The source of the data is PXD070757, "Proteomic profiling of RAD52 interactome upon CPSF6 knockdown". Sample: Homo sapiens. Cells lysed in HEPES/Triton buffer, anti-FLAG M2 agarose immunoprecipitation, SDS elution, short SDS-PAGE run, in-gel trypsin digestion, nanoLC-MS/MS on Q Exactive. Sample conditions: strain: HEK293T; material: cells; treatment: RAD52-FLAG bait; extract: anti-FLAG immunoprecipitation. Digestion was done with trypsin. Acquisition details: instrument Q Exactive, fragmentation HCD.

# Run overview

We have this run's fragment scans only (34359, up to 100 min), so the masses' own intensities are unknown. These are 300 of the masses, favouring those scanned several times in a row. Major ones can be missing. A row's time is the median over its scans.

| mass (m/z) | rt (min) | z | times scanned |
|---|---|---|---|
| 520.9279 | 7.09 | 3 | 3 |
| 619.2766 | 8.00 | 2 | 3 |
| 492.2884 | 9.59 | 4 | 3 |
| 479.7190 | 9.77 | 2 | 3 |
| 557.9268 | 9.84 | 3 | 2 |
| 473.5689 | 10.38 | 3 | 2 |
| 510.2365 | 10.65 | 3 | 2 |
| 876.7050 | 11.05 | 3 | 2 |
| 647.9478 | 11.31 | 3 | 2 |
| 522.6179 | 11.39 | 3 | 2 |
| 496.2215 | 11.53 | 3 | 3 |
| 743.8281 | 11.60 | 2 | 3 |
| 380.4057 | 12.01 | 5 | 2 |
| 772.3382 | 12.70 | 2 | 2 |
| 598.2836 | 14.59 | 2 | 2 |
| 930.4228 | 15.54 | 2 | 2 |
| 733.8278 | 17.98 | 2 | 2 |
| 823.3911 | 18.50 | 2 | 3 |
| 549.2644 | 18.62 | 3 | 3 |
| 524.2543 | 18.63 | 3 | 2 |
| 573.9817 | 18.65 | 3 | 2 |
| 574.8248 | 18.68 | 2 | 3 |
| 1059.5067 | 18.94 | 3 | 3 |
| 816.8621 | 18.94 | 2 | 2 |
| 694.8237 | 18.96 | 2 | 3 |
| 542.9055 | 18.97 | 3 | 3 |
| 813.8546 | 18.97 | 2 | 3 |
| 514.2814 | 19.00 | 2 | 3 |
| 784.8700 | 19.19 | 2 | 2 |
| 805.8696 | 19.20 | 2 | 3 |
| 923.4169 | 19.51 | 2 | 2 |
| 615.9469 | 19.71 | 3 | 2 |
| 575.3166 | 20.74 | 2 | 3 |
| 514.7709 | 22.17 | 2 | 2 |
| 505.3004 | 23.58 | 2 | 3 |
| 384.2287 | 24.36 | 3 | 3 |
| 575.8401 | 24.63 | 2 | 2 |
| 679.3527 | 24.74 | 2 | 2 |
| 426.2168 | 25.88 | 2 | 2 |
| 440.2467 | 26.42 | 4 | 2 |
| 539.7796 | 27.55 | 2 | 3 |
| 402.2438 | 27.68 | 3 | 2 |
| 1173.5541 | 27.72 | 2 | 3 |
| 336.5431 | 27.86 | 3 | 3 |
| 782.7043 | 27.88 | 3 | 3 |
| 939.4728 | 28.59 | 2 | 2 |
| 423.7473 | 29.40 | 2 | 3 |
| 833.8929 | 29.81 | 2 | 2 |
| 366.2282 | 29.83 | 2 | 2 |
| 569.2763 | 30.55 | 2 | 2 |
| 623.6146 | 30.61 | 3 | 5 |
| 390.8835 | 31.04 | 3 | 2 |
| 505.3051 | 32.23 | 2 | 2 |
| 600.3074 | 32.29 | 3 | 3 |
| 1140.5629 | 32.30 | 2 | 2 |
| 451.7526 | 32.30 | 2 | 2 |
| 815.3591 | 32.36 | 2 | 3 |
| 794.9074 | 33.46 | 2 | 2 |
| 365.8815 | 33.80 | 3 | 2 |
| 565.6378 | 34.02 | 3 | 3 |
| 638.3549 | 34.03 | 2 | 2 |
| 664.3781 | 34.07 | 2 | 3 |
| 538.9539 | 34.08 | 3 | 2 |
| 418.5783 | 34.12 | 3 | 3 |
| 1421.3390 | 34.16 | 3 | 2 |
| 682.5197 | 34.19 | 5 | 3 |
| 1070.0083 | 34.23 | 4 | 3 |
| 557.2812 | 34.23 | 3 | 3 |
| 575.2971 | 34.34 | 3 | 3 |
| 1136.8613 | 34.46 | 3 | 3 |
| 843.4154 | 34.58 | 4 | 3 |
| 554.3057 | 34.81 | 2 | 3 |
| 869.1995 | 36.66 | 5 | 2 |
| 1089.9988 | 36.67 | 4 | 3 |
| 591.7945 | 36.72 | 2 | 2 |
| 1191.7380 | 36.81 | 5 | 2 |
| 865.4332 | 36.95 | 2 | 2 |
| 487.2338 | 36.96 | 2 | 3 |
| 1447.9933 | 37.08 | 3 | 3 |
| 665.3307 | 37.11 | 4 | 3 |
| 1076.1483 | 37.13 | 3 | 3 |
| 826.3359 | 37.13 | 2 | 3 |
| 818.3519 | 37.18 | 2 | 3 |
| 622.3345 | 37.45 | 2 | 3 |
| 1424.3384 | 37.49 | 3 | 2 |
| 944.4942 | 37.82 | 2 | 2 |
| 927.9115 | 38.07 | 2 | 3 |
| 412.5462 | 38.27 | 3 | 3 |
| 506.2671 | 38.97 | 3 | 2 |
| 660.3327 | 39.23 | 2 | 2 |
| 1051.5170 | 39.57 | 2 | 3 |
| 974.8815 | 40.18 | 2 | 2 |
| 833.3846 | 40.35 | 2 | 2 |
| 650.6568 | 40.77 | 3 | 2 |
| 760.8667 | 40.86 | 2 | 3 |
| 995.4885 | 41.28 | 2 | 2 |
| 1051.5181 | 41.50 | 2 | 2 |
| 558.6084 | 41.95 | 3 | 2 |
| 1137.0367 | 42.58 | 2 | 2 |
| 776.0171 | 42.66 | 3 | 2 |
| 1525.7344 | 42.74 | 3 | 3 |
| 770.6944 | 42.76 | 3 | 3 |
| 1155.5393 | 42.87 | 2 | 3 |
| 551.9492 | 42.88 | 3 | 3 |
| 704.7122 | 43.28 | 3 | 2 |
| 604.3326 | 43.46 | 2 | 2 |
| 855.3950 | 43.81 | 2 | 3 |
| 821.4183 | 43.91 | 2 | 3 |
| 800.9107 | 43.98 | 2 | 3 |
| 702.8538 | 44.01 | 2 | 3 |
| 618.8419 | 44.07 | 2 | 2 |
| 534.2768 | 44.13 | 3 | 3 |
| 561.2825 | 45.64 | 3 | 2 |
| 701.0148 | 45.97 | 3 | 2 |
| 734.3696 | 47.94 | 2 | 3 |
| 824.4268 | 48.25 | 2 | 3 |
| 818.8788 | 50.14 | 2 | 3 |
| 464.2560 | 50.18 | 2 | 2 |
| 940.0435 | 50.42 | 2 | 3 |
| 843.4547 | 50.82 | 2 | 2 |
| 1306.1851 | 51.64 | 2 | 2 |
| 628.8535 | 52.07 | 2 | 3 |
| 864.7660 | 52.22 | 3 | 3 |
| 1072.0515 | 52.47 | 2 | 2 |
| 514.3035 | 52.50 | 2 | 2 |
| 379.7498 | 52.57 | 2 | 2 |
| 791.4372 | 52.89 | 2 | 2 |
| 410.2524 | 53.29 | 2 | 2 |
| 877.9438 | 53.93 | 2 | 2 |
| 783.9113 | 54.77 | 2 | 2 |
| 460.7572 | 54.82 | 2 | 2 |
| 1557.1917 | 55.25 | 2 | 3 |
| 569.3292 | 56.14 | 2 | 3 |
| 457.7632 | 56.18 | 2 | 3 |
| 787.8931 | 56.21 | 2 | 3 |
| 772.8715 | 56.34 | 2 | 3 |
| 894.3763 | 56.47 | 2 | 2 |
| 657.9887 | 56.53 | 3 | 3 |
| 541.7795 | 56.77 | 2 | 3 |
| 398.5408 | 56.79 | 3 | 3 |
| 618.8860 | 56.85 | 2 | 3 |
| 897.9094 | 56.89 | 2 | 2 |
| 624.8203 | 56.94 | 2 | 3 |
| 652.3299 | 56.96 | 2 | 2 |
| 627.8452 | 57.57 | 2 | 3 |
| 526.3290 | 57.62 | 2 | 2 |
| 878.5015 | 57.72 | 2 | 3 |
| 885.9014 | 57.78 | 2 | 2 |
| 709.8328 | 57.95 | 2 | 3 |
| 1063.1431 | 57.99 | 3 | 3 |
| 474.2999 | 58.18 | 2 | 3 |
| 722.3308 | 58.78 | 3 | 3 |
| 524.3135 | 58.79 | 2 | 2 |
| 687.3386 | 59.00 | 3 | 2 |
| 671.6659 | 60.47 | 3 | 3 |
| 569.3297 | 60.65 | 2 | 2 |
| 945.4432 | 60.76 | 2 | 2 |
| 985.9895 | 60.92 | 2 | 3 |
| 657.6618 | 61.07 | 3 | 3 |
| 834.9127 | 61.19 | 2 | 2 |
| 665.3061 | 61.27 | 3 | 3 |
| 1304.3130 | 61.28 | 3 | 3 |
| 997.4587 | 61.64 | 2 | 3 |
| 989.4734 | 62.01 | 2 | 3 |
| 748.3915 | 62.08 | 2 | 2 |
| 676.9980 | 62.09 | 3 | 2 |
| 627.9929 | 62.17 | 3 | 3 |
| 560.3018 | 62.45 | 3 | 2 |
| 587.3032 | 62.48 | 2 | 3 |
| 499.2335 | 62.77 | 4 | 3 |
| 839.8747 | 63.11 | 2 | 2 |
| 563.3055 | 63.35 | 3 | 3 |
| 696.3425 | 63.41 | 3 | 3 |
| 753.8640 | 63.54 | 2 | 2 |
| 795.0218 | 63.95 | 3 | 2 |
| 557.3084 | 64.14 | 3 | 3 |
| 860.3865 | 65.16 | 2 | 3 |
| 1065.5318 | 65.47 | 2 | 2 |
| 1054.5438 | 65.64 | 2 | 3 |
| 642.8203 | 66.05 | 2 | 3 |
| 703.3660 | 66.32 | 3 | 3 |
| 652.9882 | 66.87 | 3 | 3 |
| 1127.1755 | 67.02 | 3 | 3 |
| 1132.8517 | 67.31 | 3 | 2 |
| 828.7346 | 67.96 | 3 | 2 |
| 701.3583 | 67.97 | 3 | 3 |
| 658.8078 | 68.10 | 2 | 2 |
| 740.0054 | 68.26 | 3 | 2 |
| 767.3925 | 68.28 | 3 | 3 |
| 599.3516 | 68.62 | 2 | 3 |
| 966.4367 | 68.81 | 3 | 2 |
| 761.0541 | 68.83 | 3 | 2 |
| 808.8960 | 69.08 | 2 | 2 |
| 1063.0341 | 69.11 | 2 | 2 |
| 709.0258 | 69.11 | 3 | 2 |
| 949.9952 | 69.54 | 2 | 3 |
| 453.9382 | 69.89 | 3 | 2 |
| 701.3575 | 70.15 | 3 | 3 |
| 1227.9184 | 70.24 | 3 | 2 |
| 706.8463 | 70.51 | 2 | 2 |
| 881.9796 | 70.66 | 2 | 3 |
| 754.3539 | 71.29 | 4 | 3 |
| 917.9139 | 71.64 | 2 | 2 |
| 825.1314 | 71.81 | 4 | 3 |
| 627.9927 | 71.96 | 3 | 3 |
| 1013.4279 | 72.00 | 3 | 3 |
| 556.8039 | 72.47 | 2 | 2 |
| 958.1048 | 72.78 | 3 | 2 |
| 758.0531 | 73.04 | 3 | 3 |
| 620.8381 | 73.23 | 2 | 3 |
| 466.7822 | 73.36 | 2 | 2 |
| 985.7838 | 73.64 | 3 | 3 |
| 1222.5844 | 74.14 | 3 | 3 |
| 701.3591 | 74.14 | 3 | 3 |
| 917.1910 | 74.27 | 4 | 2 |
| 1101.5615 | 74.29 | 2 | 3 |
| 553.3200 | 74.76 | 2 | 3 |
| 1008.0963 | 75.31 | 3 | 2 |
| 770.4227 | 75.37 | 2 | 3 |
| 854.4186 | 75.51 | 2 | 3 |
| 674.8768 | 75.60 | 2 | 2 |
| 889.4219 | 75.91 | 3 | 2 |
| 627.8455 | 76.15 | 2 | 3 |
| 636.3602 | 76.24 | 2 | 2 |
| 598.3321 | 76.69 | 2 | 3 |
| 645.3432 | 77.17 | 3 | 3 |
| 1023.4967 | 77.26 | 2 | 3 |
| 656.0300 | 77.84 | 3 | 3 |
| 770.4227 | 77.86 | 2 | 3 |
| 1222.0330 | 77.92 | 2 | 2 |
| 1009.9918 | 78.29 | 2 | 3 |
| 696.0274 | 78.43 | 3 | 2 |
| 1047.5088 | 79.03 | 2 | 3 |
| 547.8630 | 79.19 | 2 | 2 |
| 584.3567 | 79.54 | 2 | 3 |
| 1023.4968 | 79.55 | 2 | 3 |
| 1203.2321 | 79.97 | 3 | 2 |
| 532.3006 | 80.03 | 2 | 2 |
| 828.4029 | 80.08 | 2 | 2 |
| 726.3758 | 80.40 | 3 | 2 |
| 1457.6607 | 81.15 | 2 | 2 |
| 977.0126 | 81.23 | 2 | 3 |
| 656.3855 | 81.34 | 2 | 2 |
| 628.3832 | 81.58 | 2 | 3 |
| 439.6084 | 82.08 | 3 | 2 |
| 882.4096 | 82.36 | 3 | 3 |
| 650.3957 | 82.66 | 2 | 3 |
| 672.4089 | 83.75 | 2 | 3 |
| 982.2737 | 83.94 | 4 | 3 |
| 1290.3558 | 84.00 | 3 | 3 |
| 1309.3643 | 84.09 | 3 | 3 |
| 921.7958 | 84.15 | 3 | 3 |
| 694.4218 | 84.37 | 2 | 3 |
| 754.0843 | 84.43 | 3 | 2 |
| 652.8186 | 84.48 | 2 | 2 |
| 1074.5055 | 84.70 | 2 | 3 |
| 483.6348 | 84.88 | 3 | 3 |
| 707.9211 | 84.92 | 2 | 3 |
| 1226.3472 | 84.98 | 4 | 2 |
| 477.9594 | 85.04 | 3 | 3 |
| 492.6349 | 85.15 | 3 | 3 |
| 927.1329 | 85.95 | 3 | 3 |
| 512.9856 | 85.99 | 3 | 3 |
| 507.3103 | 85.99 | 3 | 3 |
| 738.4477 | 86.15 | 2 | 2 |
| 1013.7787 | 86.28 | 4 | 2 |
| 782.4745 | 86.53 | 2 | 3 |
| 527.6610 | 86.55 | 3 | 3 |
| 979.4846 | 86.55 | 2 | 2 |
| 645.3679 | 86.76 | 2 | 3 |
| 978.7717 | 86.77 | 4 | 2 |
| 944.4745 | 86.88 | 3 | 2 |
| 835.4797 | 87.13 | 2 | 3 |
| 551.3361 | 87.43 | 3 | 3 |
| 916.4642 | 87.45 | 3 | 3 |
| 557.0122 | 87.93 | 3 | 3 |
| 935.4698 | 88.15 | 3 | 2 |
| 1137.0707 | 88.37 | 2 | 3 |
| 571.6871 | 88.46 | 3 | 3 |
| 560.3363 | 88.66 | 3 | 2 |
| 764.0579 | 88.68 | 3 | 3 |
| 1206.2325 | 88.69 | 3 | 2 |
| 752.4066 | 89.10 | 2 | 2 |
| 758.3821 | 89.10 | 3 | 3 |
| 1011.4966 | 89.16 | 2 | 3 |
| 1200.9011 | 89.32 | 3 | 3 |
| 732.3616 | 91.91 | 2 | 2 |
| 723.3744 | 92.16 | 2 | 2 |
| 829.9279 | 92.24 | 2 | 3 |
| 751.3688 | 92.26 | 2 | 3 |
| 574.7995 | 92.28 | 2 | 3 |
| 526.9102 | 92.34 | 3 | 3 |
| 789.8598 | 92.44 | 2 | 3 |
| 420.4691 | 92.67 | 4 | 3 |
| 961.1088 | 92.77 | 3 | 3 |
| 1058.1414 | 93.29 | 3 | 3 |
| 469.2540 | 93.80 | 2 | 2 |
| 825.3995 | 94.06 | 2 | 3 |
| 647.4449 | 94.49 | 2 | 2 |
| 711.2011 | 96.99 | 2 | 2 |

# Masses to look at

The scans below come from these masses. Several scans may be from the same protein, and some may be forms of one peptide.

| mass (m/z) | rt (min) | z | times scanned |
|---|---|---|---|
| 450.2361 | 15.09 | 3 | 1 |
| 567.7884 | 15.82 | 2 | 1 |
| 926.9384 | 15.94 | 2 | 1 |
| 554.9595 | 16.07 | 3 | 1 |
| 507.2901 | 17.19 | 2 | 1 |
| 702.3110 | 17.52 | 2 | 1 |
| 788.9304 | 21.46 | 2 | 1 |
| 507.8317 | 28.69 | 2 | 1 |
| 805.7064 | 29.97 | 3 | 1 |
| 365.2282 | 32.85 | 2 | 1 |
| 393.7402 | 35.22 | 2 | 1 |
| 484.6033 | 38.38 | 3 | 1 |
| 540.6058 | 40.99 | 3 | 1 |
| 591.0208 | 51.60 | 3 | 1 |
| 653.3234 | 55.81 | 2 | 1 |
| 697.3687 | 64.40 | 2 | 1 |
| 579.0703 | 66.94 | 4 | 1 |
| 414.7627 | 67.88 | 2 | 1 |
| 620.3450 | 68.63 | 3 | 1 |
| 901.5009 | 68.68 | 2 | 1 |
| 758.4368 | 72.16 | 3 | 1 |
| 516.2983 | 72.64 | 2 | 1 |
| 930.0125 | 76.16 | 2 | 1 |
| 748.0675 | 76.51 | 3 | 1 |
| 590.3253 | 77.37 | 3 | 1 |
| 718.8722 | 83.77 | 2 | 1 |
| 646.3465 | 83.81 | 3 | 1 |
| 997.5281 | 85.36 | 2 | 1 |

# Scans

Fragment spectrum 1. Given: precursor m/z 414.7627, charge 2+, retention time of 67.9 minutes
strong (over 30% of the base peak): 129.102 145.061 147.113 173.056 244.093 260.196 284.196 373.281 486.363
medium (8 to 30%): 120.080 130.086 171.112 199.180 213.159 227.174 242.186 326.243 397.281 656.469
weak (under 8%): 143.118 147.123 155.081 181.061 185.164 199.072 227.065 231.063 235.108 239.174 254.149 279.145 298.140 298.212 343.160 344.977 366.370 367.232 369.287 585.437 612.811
Fragment ions:
y1 +K 147.113
y2 +L 260.196
y3 +L 373.281
y4 +L 486.363
y5 +V 585.437
y6 +A 656.469
b1 +[+43.0058]-E 173.056
b2 +A 244.093
b3 +V 343.160
y1-18 129.102
y1-17 130.086
y2-18 242.186
a1 145.061
internal AV-28 143.118
internal AV 171.112
internal VL-28 185.164
internal LL-28 199.180
internal VL 213.159
internal LL 227.174
internal AVL 284.196
internal VLL 326.243
internal AVLL 397.281
Top hit: [+43.0058]-EAVLLLK (high)
Source protein: Large ribosomal subunit protein uL4 (RPL4, P36578)

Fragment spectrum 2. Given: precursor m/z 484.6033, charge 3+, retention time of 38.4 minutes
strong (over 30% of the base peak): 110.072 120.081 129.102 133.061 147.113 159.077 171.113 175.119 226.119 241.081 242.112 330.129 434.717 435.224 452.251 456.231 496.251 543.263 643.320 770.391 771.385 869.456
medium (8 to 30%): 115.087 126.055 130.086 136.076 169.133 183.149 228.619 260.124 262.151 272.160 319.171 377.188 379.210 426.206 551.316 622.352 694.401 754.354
Fragment ions:
y1 +R 175.119
y2 +S 262.151
y3 +G 319.171
y4 +H 456.231
y4^2 228.619
y5 +S 543.263
y7 +NL 770.391
y8 +V 869.456
y7-17^2 377.188
b5-18 452.251
a2 183.149
internal TSA-18 242.112
internal TSA 260.124
internal SAL 272.160
imm(H) 110.072
Top hit: LPTSALVNLSHGSR (very high)
Source protein: 5'-3' exoribonuclease 1 (XRN1, Q8IZH2)

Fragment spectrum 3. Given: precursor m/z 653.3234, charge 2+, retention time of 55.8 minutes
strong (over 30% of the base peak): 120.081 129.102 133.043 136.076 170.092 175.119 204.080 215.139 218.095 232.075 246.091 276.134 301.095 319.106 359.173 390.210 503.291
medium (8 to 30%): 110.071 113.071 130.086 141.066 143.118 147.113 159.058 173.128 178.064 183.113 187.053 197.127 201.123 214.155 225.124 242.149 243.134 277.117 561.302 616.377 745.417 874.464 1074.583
Fragment ions:
y1 +R 175.119
y3 +SQ 390.210
y4 +L 503.291
y5 +I 616.377
y6 +E 745.417
y7 +E 874.464
y9 +SL 1074.583
b2 +C[+57.0215]A 232.075
b3 +S 319.106
b3-18 301.095
a1 133.043
a2 204.080
internal SL-28 173.128
internal SL-18 183.113
internal SL 201.123
internal LE-28 215.139
internal LE-18 225.124
internal LE 243.134
Top hit: C[+57.0215]ASLEEILSQR (high)
Source protein: Pleckstrin homology domain-containing family O member 1 (PLEKHO1, Q53GL0)

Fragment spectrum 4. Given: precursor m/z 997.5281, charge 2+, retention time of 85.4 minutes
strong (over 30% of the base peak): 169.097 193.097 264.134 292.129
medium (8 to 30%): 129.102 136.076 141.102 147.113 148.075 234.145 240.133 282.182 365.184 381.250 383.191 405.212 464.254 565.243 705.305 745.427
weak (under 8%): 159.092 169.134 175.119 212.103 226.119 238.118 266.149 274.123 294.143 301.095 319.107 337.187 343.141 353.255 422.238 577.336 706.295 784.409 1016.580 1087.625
Fragment ions:
y1 +K 147.113
y2 +S 234.145
y3 +M 365.184
y4 +V 464.254
y5 +L 577.336
y7 +PA 745.427
y10 +SAL 1016.580
y11 +A 1087.625
b2 +[+57.0215]-YA 292.129
b3 +I 405.212
b4 +C[+57.0215] 565.243
y1-18 129.102
b6-18 705.305
a1 193.097
a2 264.134
internal PA-28 141.102
internal PA 169.097
internal IC[+57.0215] 274.123
internal ALP 282.182
internal C[+57.0215]SA-18 301.095
internal C[+57.0215]SA 319.107
internal PALV 381.250
imm(Y) 136.076
Top hit: [+57.0215]-YAIC[+57.0215]SALAASALPALVMSK (moderate)
Source protein: Large ribosomal subunit protein uL4 (RPL4, P36578), if the peptide is right

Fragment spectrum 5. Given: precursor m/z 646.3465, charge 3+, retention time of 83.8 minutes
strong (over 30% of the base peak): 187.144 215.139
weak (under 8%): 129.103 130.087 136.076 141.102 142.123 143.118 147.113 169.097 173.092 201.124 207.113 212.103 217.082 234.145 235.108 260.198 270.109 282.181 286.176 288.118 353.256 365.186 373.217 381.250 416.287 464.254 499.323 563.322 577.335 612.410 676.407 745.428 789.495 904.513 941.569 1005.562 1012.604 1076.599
Fragment ions:
y1 +K 147.113
y2 +S 234.145
y3 +M 365.186
y4 +V 464.254
y5 +L 577.335
y7 +PA 745.428
y7^2 373.217
b2 +YA 235.108
y1-18 129.103
y1-17 130.087
a2 207.113
imm(Y) 136.076
Top hit: YAIC[+57.0215]SALAASALPALVMSK (high)
Source protein: Large ribosomal subunit protein uL4 (RPL4, P36578)
Probable co-eluting peptide: TLATDILM[+15.9949]GVLK (2+), giving b2 215.139, y2 260.198, b3 286.176, y4 416.287, y5 563.322, y6 676.407, y7 789.495, y8 904.513, y9 1005.562, y10 1076.599

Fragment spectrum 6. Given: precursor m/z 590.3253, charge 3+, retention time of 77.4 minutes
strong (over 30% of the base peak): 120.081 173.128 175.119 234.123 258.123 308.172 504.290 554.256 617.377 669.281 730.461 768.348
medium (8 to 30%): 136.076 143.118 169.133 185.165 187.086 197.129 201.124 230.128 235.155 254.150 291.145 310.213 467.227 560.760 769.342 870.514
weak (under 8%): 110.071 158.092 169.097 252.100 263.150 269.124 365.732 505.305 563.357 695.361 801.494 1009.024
Fragment ions:
y1 +R 175.119
y3 +YE 467.227
y4 +S 554.256
y5 +D 669.281
y6 +V 768.348
b2 +[+57.0215]-LH 308.172
b4 +PV 504.290
b5 +I 617.377
b6 +L 730.461
b6^2 365.732
b7 +A 801.494
y1-17 158.092
b8-18 870.514
a1 143.118
internal PV-28 169.133
internal SI-28 173.128
internal PV 197.129
internal SI 201.124
internal PVI 310.213
imm(H) 110.071
imm(Y) 136.076
Top hit: [+57.0215]-LHPVILASIVDSYER (low) or LH[+57.0215]PVILASIVDSYER (very low)
The doubt is over which residue is modified.
Source protein: Eukaryotic translation initiation factor 3 subunit F (EIF3F, O00303), if the peptide is right

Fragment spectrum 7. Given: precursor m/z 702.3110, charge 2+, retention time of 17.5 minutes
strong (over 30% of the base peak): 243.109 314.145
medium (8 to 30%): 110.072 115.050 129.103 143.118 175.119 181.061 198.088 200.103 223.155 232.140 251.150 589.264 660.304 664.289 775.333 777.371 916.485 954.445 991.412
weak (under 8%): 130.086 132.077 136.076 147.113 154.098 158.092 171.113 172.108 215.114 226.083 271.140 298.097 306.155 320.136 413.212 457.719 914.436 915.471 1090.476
Fragment ions:
y1 +R 175.119
y2 +G 232.140
y6 589.264
y7 +A 660.304
y8 +D 775.333
y10 +SE 991.412
y11 +V 1090.476
b1 +[+43.0058]-A 115.050
b2 +Q 243.109
b3 +A 314.145
b4 +V 413.212
y1-17 158.092
b2-17 226.083
a2 215.114
internal AV-28 143.118
internal AV 171.113
internal QA-28 172.108
internal QA 200.103
Top hit: [+43.0058]-AQAVSEDAGGNEGR (high)
Source protein: Eukaryotic translation initiation factor 3 subunit B (EIF3B, P55884)

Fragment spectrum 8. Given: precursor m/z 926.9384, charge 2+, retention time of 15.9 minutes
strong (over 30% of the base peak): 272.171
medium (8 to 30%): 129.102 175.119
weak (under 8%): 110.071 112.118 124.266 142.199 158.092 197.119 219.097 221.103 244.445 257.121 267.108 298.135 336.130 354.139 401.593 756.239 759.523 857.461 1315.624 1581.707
Fragment ions:
y1 +R 175.119
y2 +P 272.171
b2 +EH 267.108
b3 +S 354.139
b15 1581.707
y1-17 158.092
b3-18 336.130
imm(H) 110.071
Top hit: EHSPSESEKEVVGADPR (high)
Source protein: Transcriptional repressor NF-X1 (NFX1, Q12986)

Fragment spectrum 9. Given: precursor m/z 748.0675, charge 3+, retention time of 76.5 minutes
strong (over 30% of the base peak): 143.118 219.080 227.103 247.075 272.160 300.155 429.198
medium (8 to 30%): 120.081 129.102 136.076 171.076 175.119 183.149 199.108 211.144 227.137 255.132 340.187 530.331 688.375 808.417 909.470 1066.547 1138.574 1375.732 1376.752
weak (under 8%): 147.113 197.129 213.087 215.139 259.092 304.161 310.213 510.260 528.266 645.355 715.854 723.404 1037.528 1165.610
Fragment ions:
y1 +K 147.113
y6 723.404
y9 +VED 1066.547
y10 +V 1165.610
y12^2 +PL 688.375
b2 +[+57.0215]-IE 300.155
b3 +E 429.198
b4 +V 528.266
y1-18 129.102
b4-18 510.260
a1 143.118
a2 272.160
internal LP-28 183.149
internal VP 197.129
internal PE-28 199.108
internal LP 211.144
internal PE 227.103
internal EE 259.092
internal PLV 310.213
internal PEL 340.187
imm(Y) 136.076
Top hit: [+57.0215]-IEEVPELPLVVEDKVEGYK (very low)
Source protein: Large ribosomal subunit protein uL4 (RPL4, P36578), if the peptide is right

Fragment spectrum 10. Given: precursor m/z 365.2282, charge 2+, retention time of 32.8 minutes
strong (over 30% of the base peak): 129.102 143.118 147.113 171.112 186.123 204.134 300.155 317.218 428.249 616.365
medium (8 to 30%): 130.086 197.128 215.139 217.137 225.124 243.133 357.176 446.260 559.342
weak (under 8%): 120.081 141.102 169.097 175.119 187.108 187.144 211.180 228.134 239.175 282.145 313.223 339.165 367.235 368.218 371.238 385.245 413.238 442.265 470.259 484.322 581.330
Fragment ions:
y1 +K 147.113
y2 +G 204.134
y3 +L 317.218
y4 +E 446.260
y5 +L 559.342
y6 +G 616.365
b2 +LG 171.112
b4 +LE 413.238
y1-18 129.102
y1-17 130.086
y2-18 186.123
y2-17 187.108
y4-18 428.249
a2 143.118
a4 385.245
internal LE-28 215.139
internal LE-18 225.124
internal LE 243.133
internal GLE-18 282.145
internal GLE 300.155
Top hit: LGLELGK (very high)
Source protein: Ribose-phosphate pyrophosphokinase 1 (PRPS1, P60891) (or a close relative)

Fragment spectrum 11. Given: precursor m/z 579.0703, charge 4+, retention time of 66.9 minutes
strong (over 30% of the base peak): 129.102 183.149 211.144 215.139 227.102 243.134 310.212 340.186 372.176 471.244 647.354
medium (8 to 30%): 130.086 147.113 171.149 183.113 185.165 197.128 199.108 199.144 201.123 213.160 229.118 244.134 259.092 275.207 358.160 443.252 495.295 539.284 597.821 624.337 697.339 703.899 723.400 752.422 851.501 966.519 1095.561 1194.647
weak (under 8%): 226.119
Fragment ions:
y1 +K 147.113
y2 +K 275.207
y4 +GY 495.295
y5 +E 624.337
y6 +V 723.400
y7 +K 851.501
y8 +D 966.519
y9 +E 1095.561
y10 +V 1194.647
y10^2 597.821
y11^2 +V 647.354
y12^2 +L 703.899
y13^2 +P 752.422
b2 +IE 243.134
b3 +E 372.176
b4 +V 471.244
b6 +PE 697.339
y1-18 129.102
y1-17 130.086
y9-18^2 539.284
a2 215.139
a4 443.252
internal VV-28 171.149
internal LP-28 183.149
internal LV-28 185.165
internal VP 197.128
internal PE-28 199.108
internal VV 199.144
internal EV-28 201.123
internal LP 211.144
internal LV 213.160
internal PE 227.102
internal EV 229.118
internal EE 259.092
internal PLV 310.212
internal PEL 340.186
internal EEV 358.160
Top hit: IEEVPELPLVVEDKVEGYKK (very high)
Source protein: Large ribosomal subunit protein uL4 (RPL4, P36578)

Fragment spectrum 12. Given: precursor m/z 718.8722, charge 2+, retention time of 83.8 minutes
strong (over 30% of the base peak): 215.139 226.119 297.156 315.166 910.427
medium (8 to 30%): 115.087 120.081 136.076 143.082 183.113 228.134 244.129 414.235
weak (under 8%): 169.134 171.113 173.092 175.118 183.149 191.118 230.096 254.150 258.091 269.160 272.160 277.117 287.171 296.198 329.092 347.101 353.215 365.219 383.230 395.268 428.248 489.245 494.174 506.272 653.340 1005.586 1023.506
Fragment ions:
y1 +R 175.118
y4 +PYA 506.272
y5 +F 653.340
y7 +PC[+57.0215] 910.427
y8 +I 1023.506
b1 +[+43.0058]-V 143.082
b2 +T 244.129
b3 +A 315.166
b4 +V 414.235
y4-17 489.245
b2-18 226.119
b3-18 297.156
a1 115.087
a3 287.171
internal AV 171.113
internal TA 173.092
internal PC[+57.0215]-28 230.096
internal TAV-18 254.150
internal PC[+57.0215] 258.091
internal TAV 272.160
imm(F) 120.081
imm(Y) 136.076
Top hit: [+43.0058]-VTAVIPC[+57.0215]FPYAR (high)
Source protein: Ribose-phosphate pyrophosphokinase 1 (PRPS1, P60891) (or a close relative)

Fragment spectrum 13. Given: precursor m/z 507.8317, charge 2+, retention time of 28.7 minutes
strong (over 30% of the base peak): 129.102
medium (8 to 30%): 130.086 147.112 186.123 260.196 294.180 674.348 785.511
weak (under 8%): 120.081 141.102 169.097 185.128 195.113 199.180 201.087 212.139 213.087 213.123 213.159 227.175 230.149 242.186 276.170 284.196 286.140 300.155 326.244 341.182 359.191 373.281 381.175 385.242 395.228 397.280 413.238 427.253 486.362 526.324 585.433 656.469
Against scan 1, this peptide measures about 186.14 Da heavier. The peaks in common include scan 1's y1, y2, y3, y4, y5 and y6. Moved by the same mass: scan 1's b1 to 359.191 (b3 here).
Fragment ions:
y1 +K 147.112
y2 +L 260.196
y3 +L 373.281
y4 +L 486.362
y5 +V 585.433
y6 +A 656.469
y7 +E 785.511
b2 +TK 230.149
b3 +E 359.191
y1-18 129.102
y1-17 130.086
y2-18 242.186
b2-18 212.139
b2-17 213.123
b3-18 341.182
internal AVL 284.196
internal EAV 300.155
internal VLL 326.244
internal AVLL 397.280
internal EAVL 413.238
Top hit: TKEAVLLLK (very high)
Source protein: Large ribosomal subunit protein uL4 (RPL4, P36578)

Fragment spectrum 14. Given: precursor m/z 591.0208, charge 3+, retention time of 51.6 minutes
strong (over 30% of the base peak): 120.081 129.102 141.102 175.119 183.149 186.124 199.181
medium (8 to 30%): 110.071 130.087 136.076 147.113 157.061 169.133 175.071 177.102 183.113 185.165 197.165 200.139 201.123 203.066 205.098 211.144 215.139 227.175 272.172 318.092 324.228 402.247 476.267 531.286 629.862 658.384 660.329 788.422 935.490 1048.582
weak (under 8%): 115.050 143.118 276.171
Fragment ions:
y1 +R 175.119
y3 +NL 402.247
y4 +E 531.286
y5 +E 660.329
y6 +K 788.422
y7 +F 935.490
y8 +I 1048.582
y10^2 +PI 629.862
b1 +[+57.0215]-K 186.124
b2-18^2 141.102
internal PI-28 183.149
internal IL-28 199.181
internal PI 211.144
internal LT 215.139
internal IL 227.175
internal FK 276.171
internal PII 324.228
imm(F) 120.081
Top hit: [+57.0215]-KILTPIIFKEENLR (low) or K[+57.0215]ILTPIIFKEENLR (very low)
The doubt is over which residue is modified.
Source protein: Small ribosomal subunit protein mS22 (MRPS22, P82650), if the peptide is right

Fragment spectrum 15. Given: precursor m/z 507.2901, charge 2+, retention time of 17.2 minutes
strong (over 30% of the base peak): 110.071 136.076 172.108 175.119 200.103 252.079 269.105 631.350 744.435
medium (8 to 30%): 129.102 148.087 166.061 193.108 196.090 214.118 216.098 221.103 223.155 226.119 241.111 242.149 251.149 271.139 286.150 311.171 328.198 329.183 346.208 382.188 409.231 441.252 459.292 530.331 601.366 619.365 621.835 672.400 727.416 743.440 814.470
Fragment ions:
y3 +QAK 346.208
y4 +L 459.292
y5 +A 530.331
y6 +A 601.366
y7 +A 672.400
y8 +A 743.440
y9 +A 814.470
b2 +[+57.0215]-AA 200.103
b3 +A 271.139
y1-18 129.102
y3-18 328.198
y3-17 329.183
a2 172.108
internal AAA 214.118
Top hit: [+57.0215]-AAAAAAALQAK (low)
Source protein: Large ribosomal subunit protein uL4 (RPL4, P36578), if the peptide is right

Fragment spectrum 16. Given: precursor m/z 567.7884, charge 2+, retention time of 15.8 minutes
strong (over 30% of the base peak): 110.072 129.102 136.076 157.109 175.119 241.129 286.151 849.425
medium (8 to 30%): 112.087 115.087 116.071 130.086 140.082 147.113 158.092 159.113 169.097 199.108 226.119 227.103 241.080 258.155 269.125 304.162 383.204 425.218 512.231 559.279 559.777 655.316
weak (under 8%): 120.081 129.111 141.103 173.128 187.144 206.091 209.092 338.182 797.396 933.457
Fragment ions:
y1 +R 175.119
y2 +Y 338.182
y5 +PYG 655.316
y7 +PP 849.425
y7^2 425.218
b2 +RE 286.151
b3 +P 383.204
b7 797.396
y1-18 157.109
y1-17 158.092
b2-17 269.125
a1 129.111
a2 258.155
p-17^2 559.279
internal EP-28 199.108
internal EP-18 209.092
internal EP 227.103
imm(R-17) 112.087
imm(Y) 136.076
p-17^2 13C 559.777
Top hit: REPPPYGYR (very high)
Source protein: SNW domain-containing protein 1 (SNW1, Q13573)

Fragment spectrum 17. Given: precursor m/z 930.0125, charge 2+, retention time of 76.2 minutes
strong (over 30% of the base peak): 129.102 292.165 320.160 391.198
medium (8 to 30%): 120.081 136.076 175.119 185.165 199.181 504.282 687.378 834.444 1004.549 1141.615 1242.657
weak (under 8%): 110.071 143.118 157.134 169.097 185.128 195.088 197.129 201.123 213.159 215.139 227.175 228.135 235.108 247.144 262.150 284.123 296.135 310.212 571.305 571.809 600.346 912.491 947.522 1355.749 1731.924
Fragment ions:
y1 +R 175.119
y2 +S 262.150
y6 600.346
y7 +S 687.378
y8 +F 834.444
y9 +I 947.522
y10 +G 1004.549
y11 +H 1141.615
y11^2 571.305
y12 +T 1242.657
y13 +L 1355.749
b2 +[+57.0215]-VY 320.160
b3 +A 391.198
b4 +I 504.282
b8 912.491
a1 129.102
a2 292.165
internal AI-28 157.134
internal PA 169.097
internal AI 185.128
internal HG 195.088
internal LT-18 197.129
internal IL-28 199.181
internal IS 201.123
internal LT 215.139
internal IL 227.175
internal YA 235.108
internal THG 296.135
imm(H) 110.071
imm(F) 120.081
imm(Y) 136.076
y11^2 13C 571.809
Top hit: [+57.0215]-VYAILTHGIFSGPAISR (moderate)
Source protein: Ribose-phosphate pyrophosphokinase 1 (PRPS1, P60891) (or a close relative), if the peptide is right

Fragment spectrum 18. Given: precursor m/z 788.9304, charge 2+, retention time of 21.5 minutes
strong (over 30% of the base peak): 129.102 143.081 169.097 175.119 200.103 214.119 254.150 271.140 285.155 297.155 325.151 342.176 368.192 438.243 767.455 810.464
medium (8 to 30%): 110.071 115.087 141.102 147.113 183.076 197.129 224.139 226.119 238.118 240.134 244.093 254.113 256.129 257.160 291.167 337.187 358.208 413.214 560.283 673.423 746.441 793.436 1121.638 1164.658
Fragment ions:
y1 +R 175.119
y7 810.464
b2 +AQ 200.103
b3 +A 271.140
b4 +A 342.176
b5 +A 413.214
y7-17 793.436
b2-17 183.076
b3-17 254.113
b4-17 325.151
internal AAA 214.119
internal PAS-18 238.118
internal AAP 240.134
internal PAS 256.129
internal PAQ 297.155
internal PAQA 368.192
Top hit: AQAAAPASVPAQAPK[+43.0058]R (low)
Source protein: Large ribosomal subunit protein eL29 (RPL29, P47914), if the peptide is right

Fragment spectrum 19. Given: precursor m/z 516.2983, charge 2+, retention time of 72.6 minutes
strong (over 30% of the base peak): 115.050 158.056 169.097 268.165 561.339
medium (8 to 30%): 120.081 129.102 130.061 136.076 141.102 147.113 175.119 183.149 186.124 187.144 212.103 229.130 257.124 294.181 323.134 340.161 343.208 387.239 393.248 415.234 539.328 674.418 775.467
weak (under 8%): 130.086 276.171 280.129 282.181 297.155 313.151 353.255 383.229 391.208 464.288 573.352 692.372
Fragment ions:
y1 +K 147.113
y2 +F 294.181
y3 +V 393.248
y4 +A 464.288
y5 +P 561.339
y6 +L 674.418
y7 +T 775.467
b1 +[+43.0058]-N 158.056
b2 +V 257.124
y1-18 129.102
y1-17 130.086
y2-18 276.171
b3-18 340.161
a1 130.061
a2 229.130
internal PA-28 141.102
internal PA 169.097
internal PAV 268.165
internal LPA 282.181
internal TLPA 383.229
internal PAVF 415.234
imm(F) 120.081
Top hit: [+43.0058]-NVTLPAVFK (high)
Source protein: Large ribosomal subunit protein uL4 (RPL4, P36578)

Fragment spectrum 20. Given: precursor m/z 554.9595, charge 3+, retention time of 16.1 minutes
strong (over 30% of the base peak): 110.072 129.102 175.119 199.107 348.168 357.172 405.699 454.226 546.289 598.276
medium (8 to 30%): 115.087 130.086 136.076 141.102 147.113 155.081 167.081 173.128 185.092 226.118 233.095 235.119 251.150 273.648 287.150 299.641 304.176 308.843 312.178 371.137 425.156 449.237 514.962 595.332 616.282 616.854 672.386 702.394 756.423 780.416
Fragment ions:
y1 +R 175.119
y2 +H 312.178
y3 +H 449.237
y4 +P 546.289
y4^2 273.648
y6 +PI 756.423
b5 616.282
b6^2 +P 357.172
b7^2 +P 405.699
b8^2 +P 454.226
b3-18 371.137
b5-18 598.276
b5-18^2 299.641
b6-18^2 348.168
a2 233.095
internal PH 235.119
imm(H) 110.072
Top hit: EMQARPPPPIPHHR (very high)
Source protein: Transcriptional repressor NF-X1 (NFX1, Q12986)

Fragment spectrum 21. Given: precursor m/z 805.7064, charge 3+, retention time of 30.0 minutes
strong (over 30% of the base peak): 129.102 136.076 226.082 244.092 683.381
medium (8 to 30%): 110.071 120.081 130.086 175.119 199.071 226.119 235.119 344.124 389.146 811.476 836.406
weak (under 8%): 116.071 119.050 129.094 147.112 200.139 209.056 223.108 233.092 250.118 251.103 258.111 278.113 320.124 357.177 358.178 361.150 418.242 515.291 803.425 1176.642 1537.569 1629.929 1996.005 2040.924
Fragment ions:
y1 +R 175.119
y4 +VGS 418.242
y5 +P 515.291
y7 +PA 683.381
y8 +K 811.476
y11 +PHM 1176.642
y16^2 836.406
b2 +EN 244.092
b2-18 226.082
b3-18 389.146
internal YS-28 223.108
internal YS-18 233.092
internal PH 235.119
internal NY-28 250.118
internal YS 251.103
internal NY 278.113
imm(H) 110.071
imm(F) 120.081
imm(Y) 136.076
Top hit: ENYSSYSSFSSPHMKPAPVGSR (high)
Source protein: DBIRD complex subunit ZNF326 (ZNF326, Q5BKZ1)

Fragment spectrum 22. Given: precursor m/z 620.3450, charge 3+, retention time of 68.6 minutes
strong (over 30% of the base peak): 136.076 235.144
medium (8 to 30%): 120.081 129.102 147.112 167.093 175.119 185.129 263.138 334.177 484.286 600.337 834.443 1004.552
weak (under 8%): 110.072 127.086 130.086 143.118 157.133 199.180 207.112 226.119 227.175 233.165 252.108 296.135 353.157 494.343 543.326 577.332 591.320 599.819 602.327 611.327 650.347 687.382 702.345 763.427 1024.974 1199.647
Fragment ions:
y1 +R 175.119
y5 543.326
y6 +G 600.337
y7 +S 687.382
y8 +F 834.443
y10 +GI 1004.552
y11^2 +H[+57.0215] 599.819
y12^2 +T 650.347
y14^2 +IL 763.427
b2 +VY 263.138
b3 +A 334.177
a2 235.144
internal AI-28 157.133
internal AI 185.129
internal IL-28 199.180
internal GPA 226.119
internal IL 227.175
internal H[+57.0215]G 252.108
internal TH[+57.0215] 296.135
internal TH[+57.0215]G 353.157
imm(H) 110.072
imm(F) 120.081
imm(Y) 136.076
Top hit: VYAILTH[+57.0215]GIFSGPAISR (moderate)
Source protein: Ribose-phosphate pyrophosphokinase 1 (PRPS1, P60891) (or a close relative), if the peptide is right

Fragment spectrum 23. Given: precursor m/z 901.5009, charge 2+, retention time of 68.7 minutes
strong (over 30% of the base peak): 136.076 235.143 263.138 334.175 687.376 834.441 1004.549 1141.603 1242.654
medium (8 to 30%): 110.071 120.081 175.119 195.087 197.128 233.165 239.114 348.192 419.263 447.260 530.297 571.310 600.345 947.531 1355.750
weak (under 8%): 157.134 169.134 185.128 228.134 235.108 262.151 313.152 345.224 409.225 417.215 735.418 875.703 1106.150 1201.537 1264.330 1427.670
Fragment ions:
y1 +R 175.119
y2 +S 262.151
y6 600.345
y7 +S 687.376
y8 +F 834.441
y9 +I 947.531
y10 +G 1004.549
y11 +H 1141.603
y11^2 571.310
y12 +T 1242.654
y13 +L 1355.750
b2 +VY 263.138
b3 +A 334.175
b4 +I 447.260
a2 235.143
a4 419.263
internal AI-28 157.134
internal AI 185.128
internal HG 195.087
internal YA 235.108
internal TH 239.114
internal SGPA 313.152
internal YAI 348.192
imm(H) 110.071
imm(F) 120.081
imm(Y) 136.076
Top hit: VYAILTHGIFSGPAISR (very high)
Source protein: Ribose-phosphate pyrophosphokinase 1 (PRPS1, P60891) (or a close relative)

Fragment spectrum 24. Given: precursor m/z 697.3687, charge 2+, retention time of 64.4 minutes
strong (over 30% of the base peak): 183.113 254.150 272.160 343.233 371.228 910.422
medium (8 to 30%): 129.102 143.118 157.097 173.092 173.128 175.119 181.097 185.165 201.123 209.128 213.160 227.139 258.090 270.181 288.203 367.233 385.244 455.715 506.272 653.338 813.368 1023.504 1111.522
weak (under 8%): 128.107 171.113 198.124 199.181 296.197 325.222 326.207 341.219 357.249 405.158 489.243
Compared with scan 12, this peptide measures about 43.01 Da lighter. The peaks in common include scan 12's y1, y4, y5, y7 and y8. Moved by the same mass: that scan's b2 to 201.123, b3 to 272.160, b4 to 371.228.
Fragment ions:
y1 +R 175.119
y4 +PYA 506.272
y5 +F 653.338
y6 +C[+57.0215] 813.368
y7 +P 910.422
y7^2 455.715
y8 +I 1023.504
b2 +VT 201.123
b3 +A 272.160
b4 +V 371.228
y4-17 489.243
b2-18 183.113
b3-18 254.150
a2 173.128
a4 343.233
internal AV-28 143.118
internal AV 171.113
internal TA 173.092
internal VI-28 185.165
internal VI 213.160
internal PC[+57.0215] 258.090
internal TAVI 385.244
internal PC[+57.0215]F 405.158
Top hit: VTAVIPC[+57.0215]FPYAR (very high)
Source protein: Ribose-phosphate pyrophosphokinase 1 (PRPS1, P60891) (or a close relative)

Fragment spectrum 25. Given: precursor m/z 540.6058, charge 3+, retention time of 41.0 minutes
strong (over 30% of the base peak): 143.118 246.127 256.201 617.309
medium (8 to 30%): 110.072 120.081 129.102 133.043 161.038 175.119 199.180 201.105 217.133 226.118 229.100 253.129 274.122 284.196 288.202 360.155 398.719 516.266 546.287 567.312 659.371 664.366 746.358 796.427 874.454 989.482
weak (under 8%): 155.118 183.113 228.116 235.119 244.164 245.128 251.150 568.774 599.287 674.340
Fragment ions:
y1 +R 175.119
y4 +GFH 516.266
y5 +T 617.309
y8 +DKE 989.482
y9^2 +F 568.774
b2 +C[+57.0215]I 274.122
b6 746.358
b7 +K 874.454
a1 133.043
a2 246.127
internal PF-28 217.133
internal PF 245.128
internal PFD 360.155
imm(H) 110.072
imm(F) 120.081
Top hit: C[+57.0215]ILPFDKETGFHR (very high)
Source protein: SRA stem-loop-interacting RNA-binding protein, mitochondrial (SLIRP, Q9GZT3)

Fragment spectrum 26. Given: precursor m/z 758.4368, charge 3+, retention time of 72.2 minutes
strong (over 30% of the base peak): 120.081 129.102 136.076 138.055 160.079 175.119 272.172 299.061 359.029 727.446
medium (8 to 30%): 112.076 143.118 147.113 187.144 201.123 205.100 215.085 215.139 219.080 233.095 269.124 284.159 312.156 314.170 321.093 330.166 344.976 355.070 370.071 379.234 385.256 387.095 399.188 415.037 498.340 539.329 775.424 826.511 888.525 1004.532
Fragment ions:
y1 +R 175.119
y2 +P 272.172
y3 +I 385.256
y4 +L 498.340
y6 +TQ 727.446
y7 +V 826.511
b9 888.525
internal PNG 269.124
internal PPAL 379.234
Top hit: KPPALPNGIVSTGNTVTQLIPR (high)
Source protein: Roquin-1 (RC3H1, Q5TC82)

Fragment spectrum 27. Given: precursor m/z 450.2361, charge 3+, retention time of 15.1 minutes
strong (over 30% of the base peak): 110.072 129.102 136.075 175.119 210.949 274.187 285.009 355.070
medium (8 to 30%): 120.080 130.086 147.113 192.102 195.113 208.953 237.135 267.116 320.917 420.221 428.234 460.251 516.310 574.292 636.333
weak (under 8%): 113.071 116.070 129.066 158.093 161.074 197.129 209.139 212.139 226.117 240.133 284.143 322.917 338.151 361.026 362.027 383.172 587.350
Fragment ions:
y1 +R 175.119
y2 +V 274.187
y4 +GE 460.251
y5 +N 574.292
b3 +KYQ 420.221
y1-17 158.093
imm(Y) 136.075
Top hit: KYQINQNGEVR (very high)
Source protein: 5'-3' exoribonuclease 1 (XRN1, Q8IZH2)

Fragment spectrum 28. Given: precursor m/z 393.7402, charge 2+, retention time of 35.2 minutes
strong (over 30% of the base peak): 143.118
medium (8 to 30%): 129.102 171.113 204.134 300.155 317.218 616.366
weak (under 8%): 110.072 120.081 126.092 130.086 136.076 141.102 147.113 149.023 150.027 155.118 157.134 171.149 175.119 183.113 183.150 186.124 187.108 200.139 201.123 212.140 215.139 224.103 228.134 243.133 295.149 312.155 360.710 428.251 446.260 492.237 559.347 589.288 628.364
Against scan 10, this peptide measures about 57.02 Da heavier. The peaks in common include scan 10's y1, y2, y3, y4, y5 and y6. Shifted by that mass: scan 10's b2 to 228.134.
Fragment ions:
y1 +K 147.113
y2 +G 204.134
y3 +L 317.218
y4 +E 446.260
y5 +L 559.347
y6 +G 616.366
b1 +[+57.0215]-L 171.113
b2 +G 228.134
y1-18 129.102
y1-17 130.086
y2-18 186.124
y2-17 187.108
y4-18 428.251
a1 143.118
a2 200.139
internal LE-28 215.139
internal LE 243.133
internal GLE 300.155
Top hit: [+57.0215]-LGLELGK (high)
Source protein: Ribose-phosphate pyrophosphokinase 1 (PRPS1, P60891) (or a close relative)

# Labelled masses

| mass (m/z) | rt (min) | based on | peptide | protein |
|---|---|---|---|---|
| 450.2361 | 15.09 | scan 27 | KYQINQNGEVR | XRN1 |
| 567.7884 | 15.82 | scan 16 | REPPPYGYR | SNW1 |
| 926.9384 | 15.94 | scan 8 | EHSPSESEKEVVGADPR | NFX1 |
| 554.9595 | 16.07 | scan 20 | EMQARPPPPIPHHR | NFX1 |
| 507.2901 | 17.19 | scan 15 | [+57.0215]-AAAAAAALQAK (uncertain) | RPL4, if the peptide is right |
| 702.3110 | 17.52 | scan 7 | [+43.0058]-AQAVSEDAGGNEGR | EIF3B |
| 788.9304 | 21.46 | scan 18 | AQAAAPASVPAQAPK[+43.0058]R (only a guess) | RPL29, if the peptide is right |
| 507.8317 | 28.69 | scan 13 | TKEAVLLLK | RPL4 |
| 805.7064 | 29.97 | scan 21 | ENYSSYSSFSSPHMKPAPVGSR | ZNF326 |
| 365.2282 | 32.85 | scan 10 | LGLELGK | PRPS1 (or a close relative) |
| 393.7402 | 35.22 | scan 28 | [+57.0215]-LGLELGK | PRPS1 (or a close relative) |
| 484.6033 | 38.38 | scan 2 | LPTSALVNLSHGSR | XRN1 |
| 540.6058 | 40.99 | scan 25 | C[+57.0215]ILPFDKETGFHR | SLIRP |
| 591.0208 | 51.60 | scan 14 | [+57.0215]-KILTPIIFKEENLR (uncertain) | MRPS22, if the peptide is right |
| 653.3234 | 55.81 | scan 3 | C[+57.0215]ASLEEILSQR | PLEKHO1 |
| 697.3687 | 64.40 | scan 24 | VTAVIPC[+57.0215]FPYAR | PRPS1 (or a close relative) |
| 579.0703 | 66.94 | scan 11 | IEEVPELPLVVEDKVEGYKK | RPL4 |
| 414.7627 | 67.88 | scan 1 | [+43.0058]-EAVLLLK | RPL4 |
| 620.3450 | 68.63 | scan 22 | VYAILTH[+57.0215]GIFSGPAISR (uncertain) | PRPS1 (or a close relative), if the peptide is right |
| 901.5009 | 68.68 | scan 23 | VYAILTHGIFSGPAISR | PRPS1 (or a close relative) |
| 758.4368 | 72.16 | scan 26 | KPPALPNGIVSTGNTVTQLIPR | RC3H1 |
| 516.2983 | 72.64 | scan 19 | [+43.0058]-NVTLPAVFK | RPL4 |
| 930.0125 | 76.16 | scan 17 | [+57.0215]-VYAILTHGIFSGPAISR (uncertain) | PRPS1 (or a close relative), if the peptide is right |
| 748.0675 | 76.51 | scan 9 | [+57.0215]-IEEVPELPLVVEDKVEGYK (only a guess) | RPL4, if the peptide is right |
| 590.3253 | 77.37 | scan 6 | [+57.0215]-LHPVILASIVDSYER (only a guess) | EIF3F, if the peptide is right |
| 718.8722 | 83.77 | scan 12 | [+43.0058]-VTAVIPC[+57.0215]FPYAR | PRPS1 (or a close relative) |
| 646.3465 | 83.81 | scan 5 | YAIC[+57.0215]SALAASALPALVMSK | RPL4 |
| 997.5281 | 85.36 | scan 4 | [+57.0215]-YAIC[+57.0215]SALAASALPALVMSK (uncertain) | RPL4, if the peptide is right |

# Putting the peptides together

- Scans 1, 5, 11, 13 and 19: 5 peptides of Large ribosomal subunit protein uL4 (RPL4, P36578). These scans cover residues 21-29, 122-140 and 144-172 of its 427 residues. Scans 4, 9 and 15 may belong here too.
- Scans 2 and 27: 2 peptides of 5'-3' exoribonuclease 1 (XRN1, Q8IZH2). These scans cover residues 805-815 and 1164-1177 of its 1706 residues.
- Scans 8 and 20: 2 peptides of Transcriptional repressor NF-X1 (NFX1, Q12986). These scans cover residues 148-164 and 1079-1092 of its 1120 residues.
- Scans 10, 12, 23, 24 and 28: 3 peptides of Ribose-phosphate pyrophosphokinase 1 (PRPS1, P60891). These scans cover residues 23-29, 85-96 and 244-260 of its 318 residues. Each could also come from a close relative. Scans 17 and 22 may belong here too.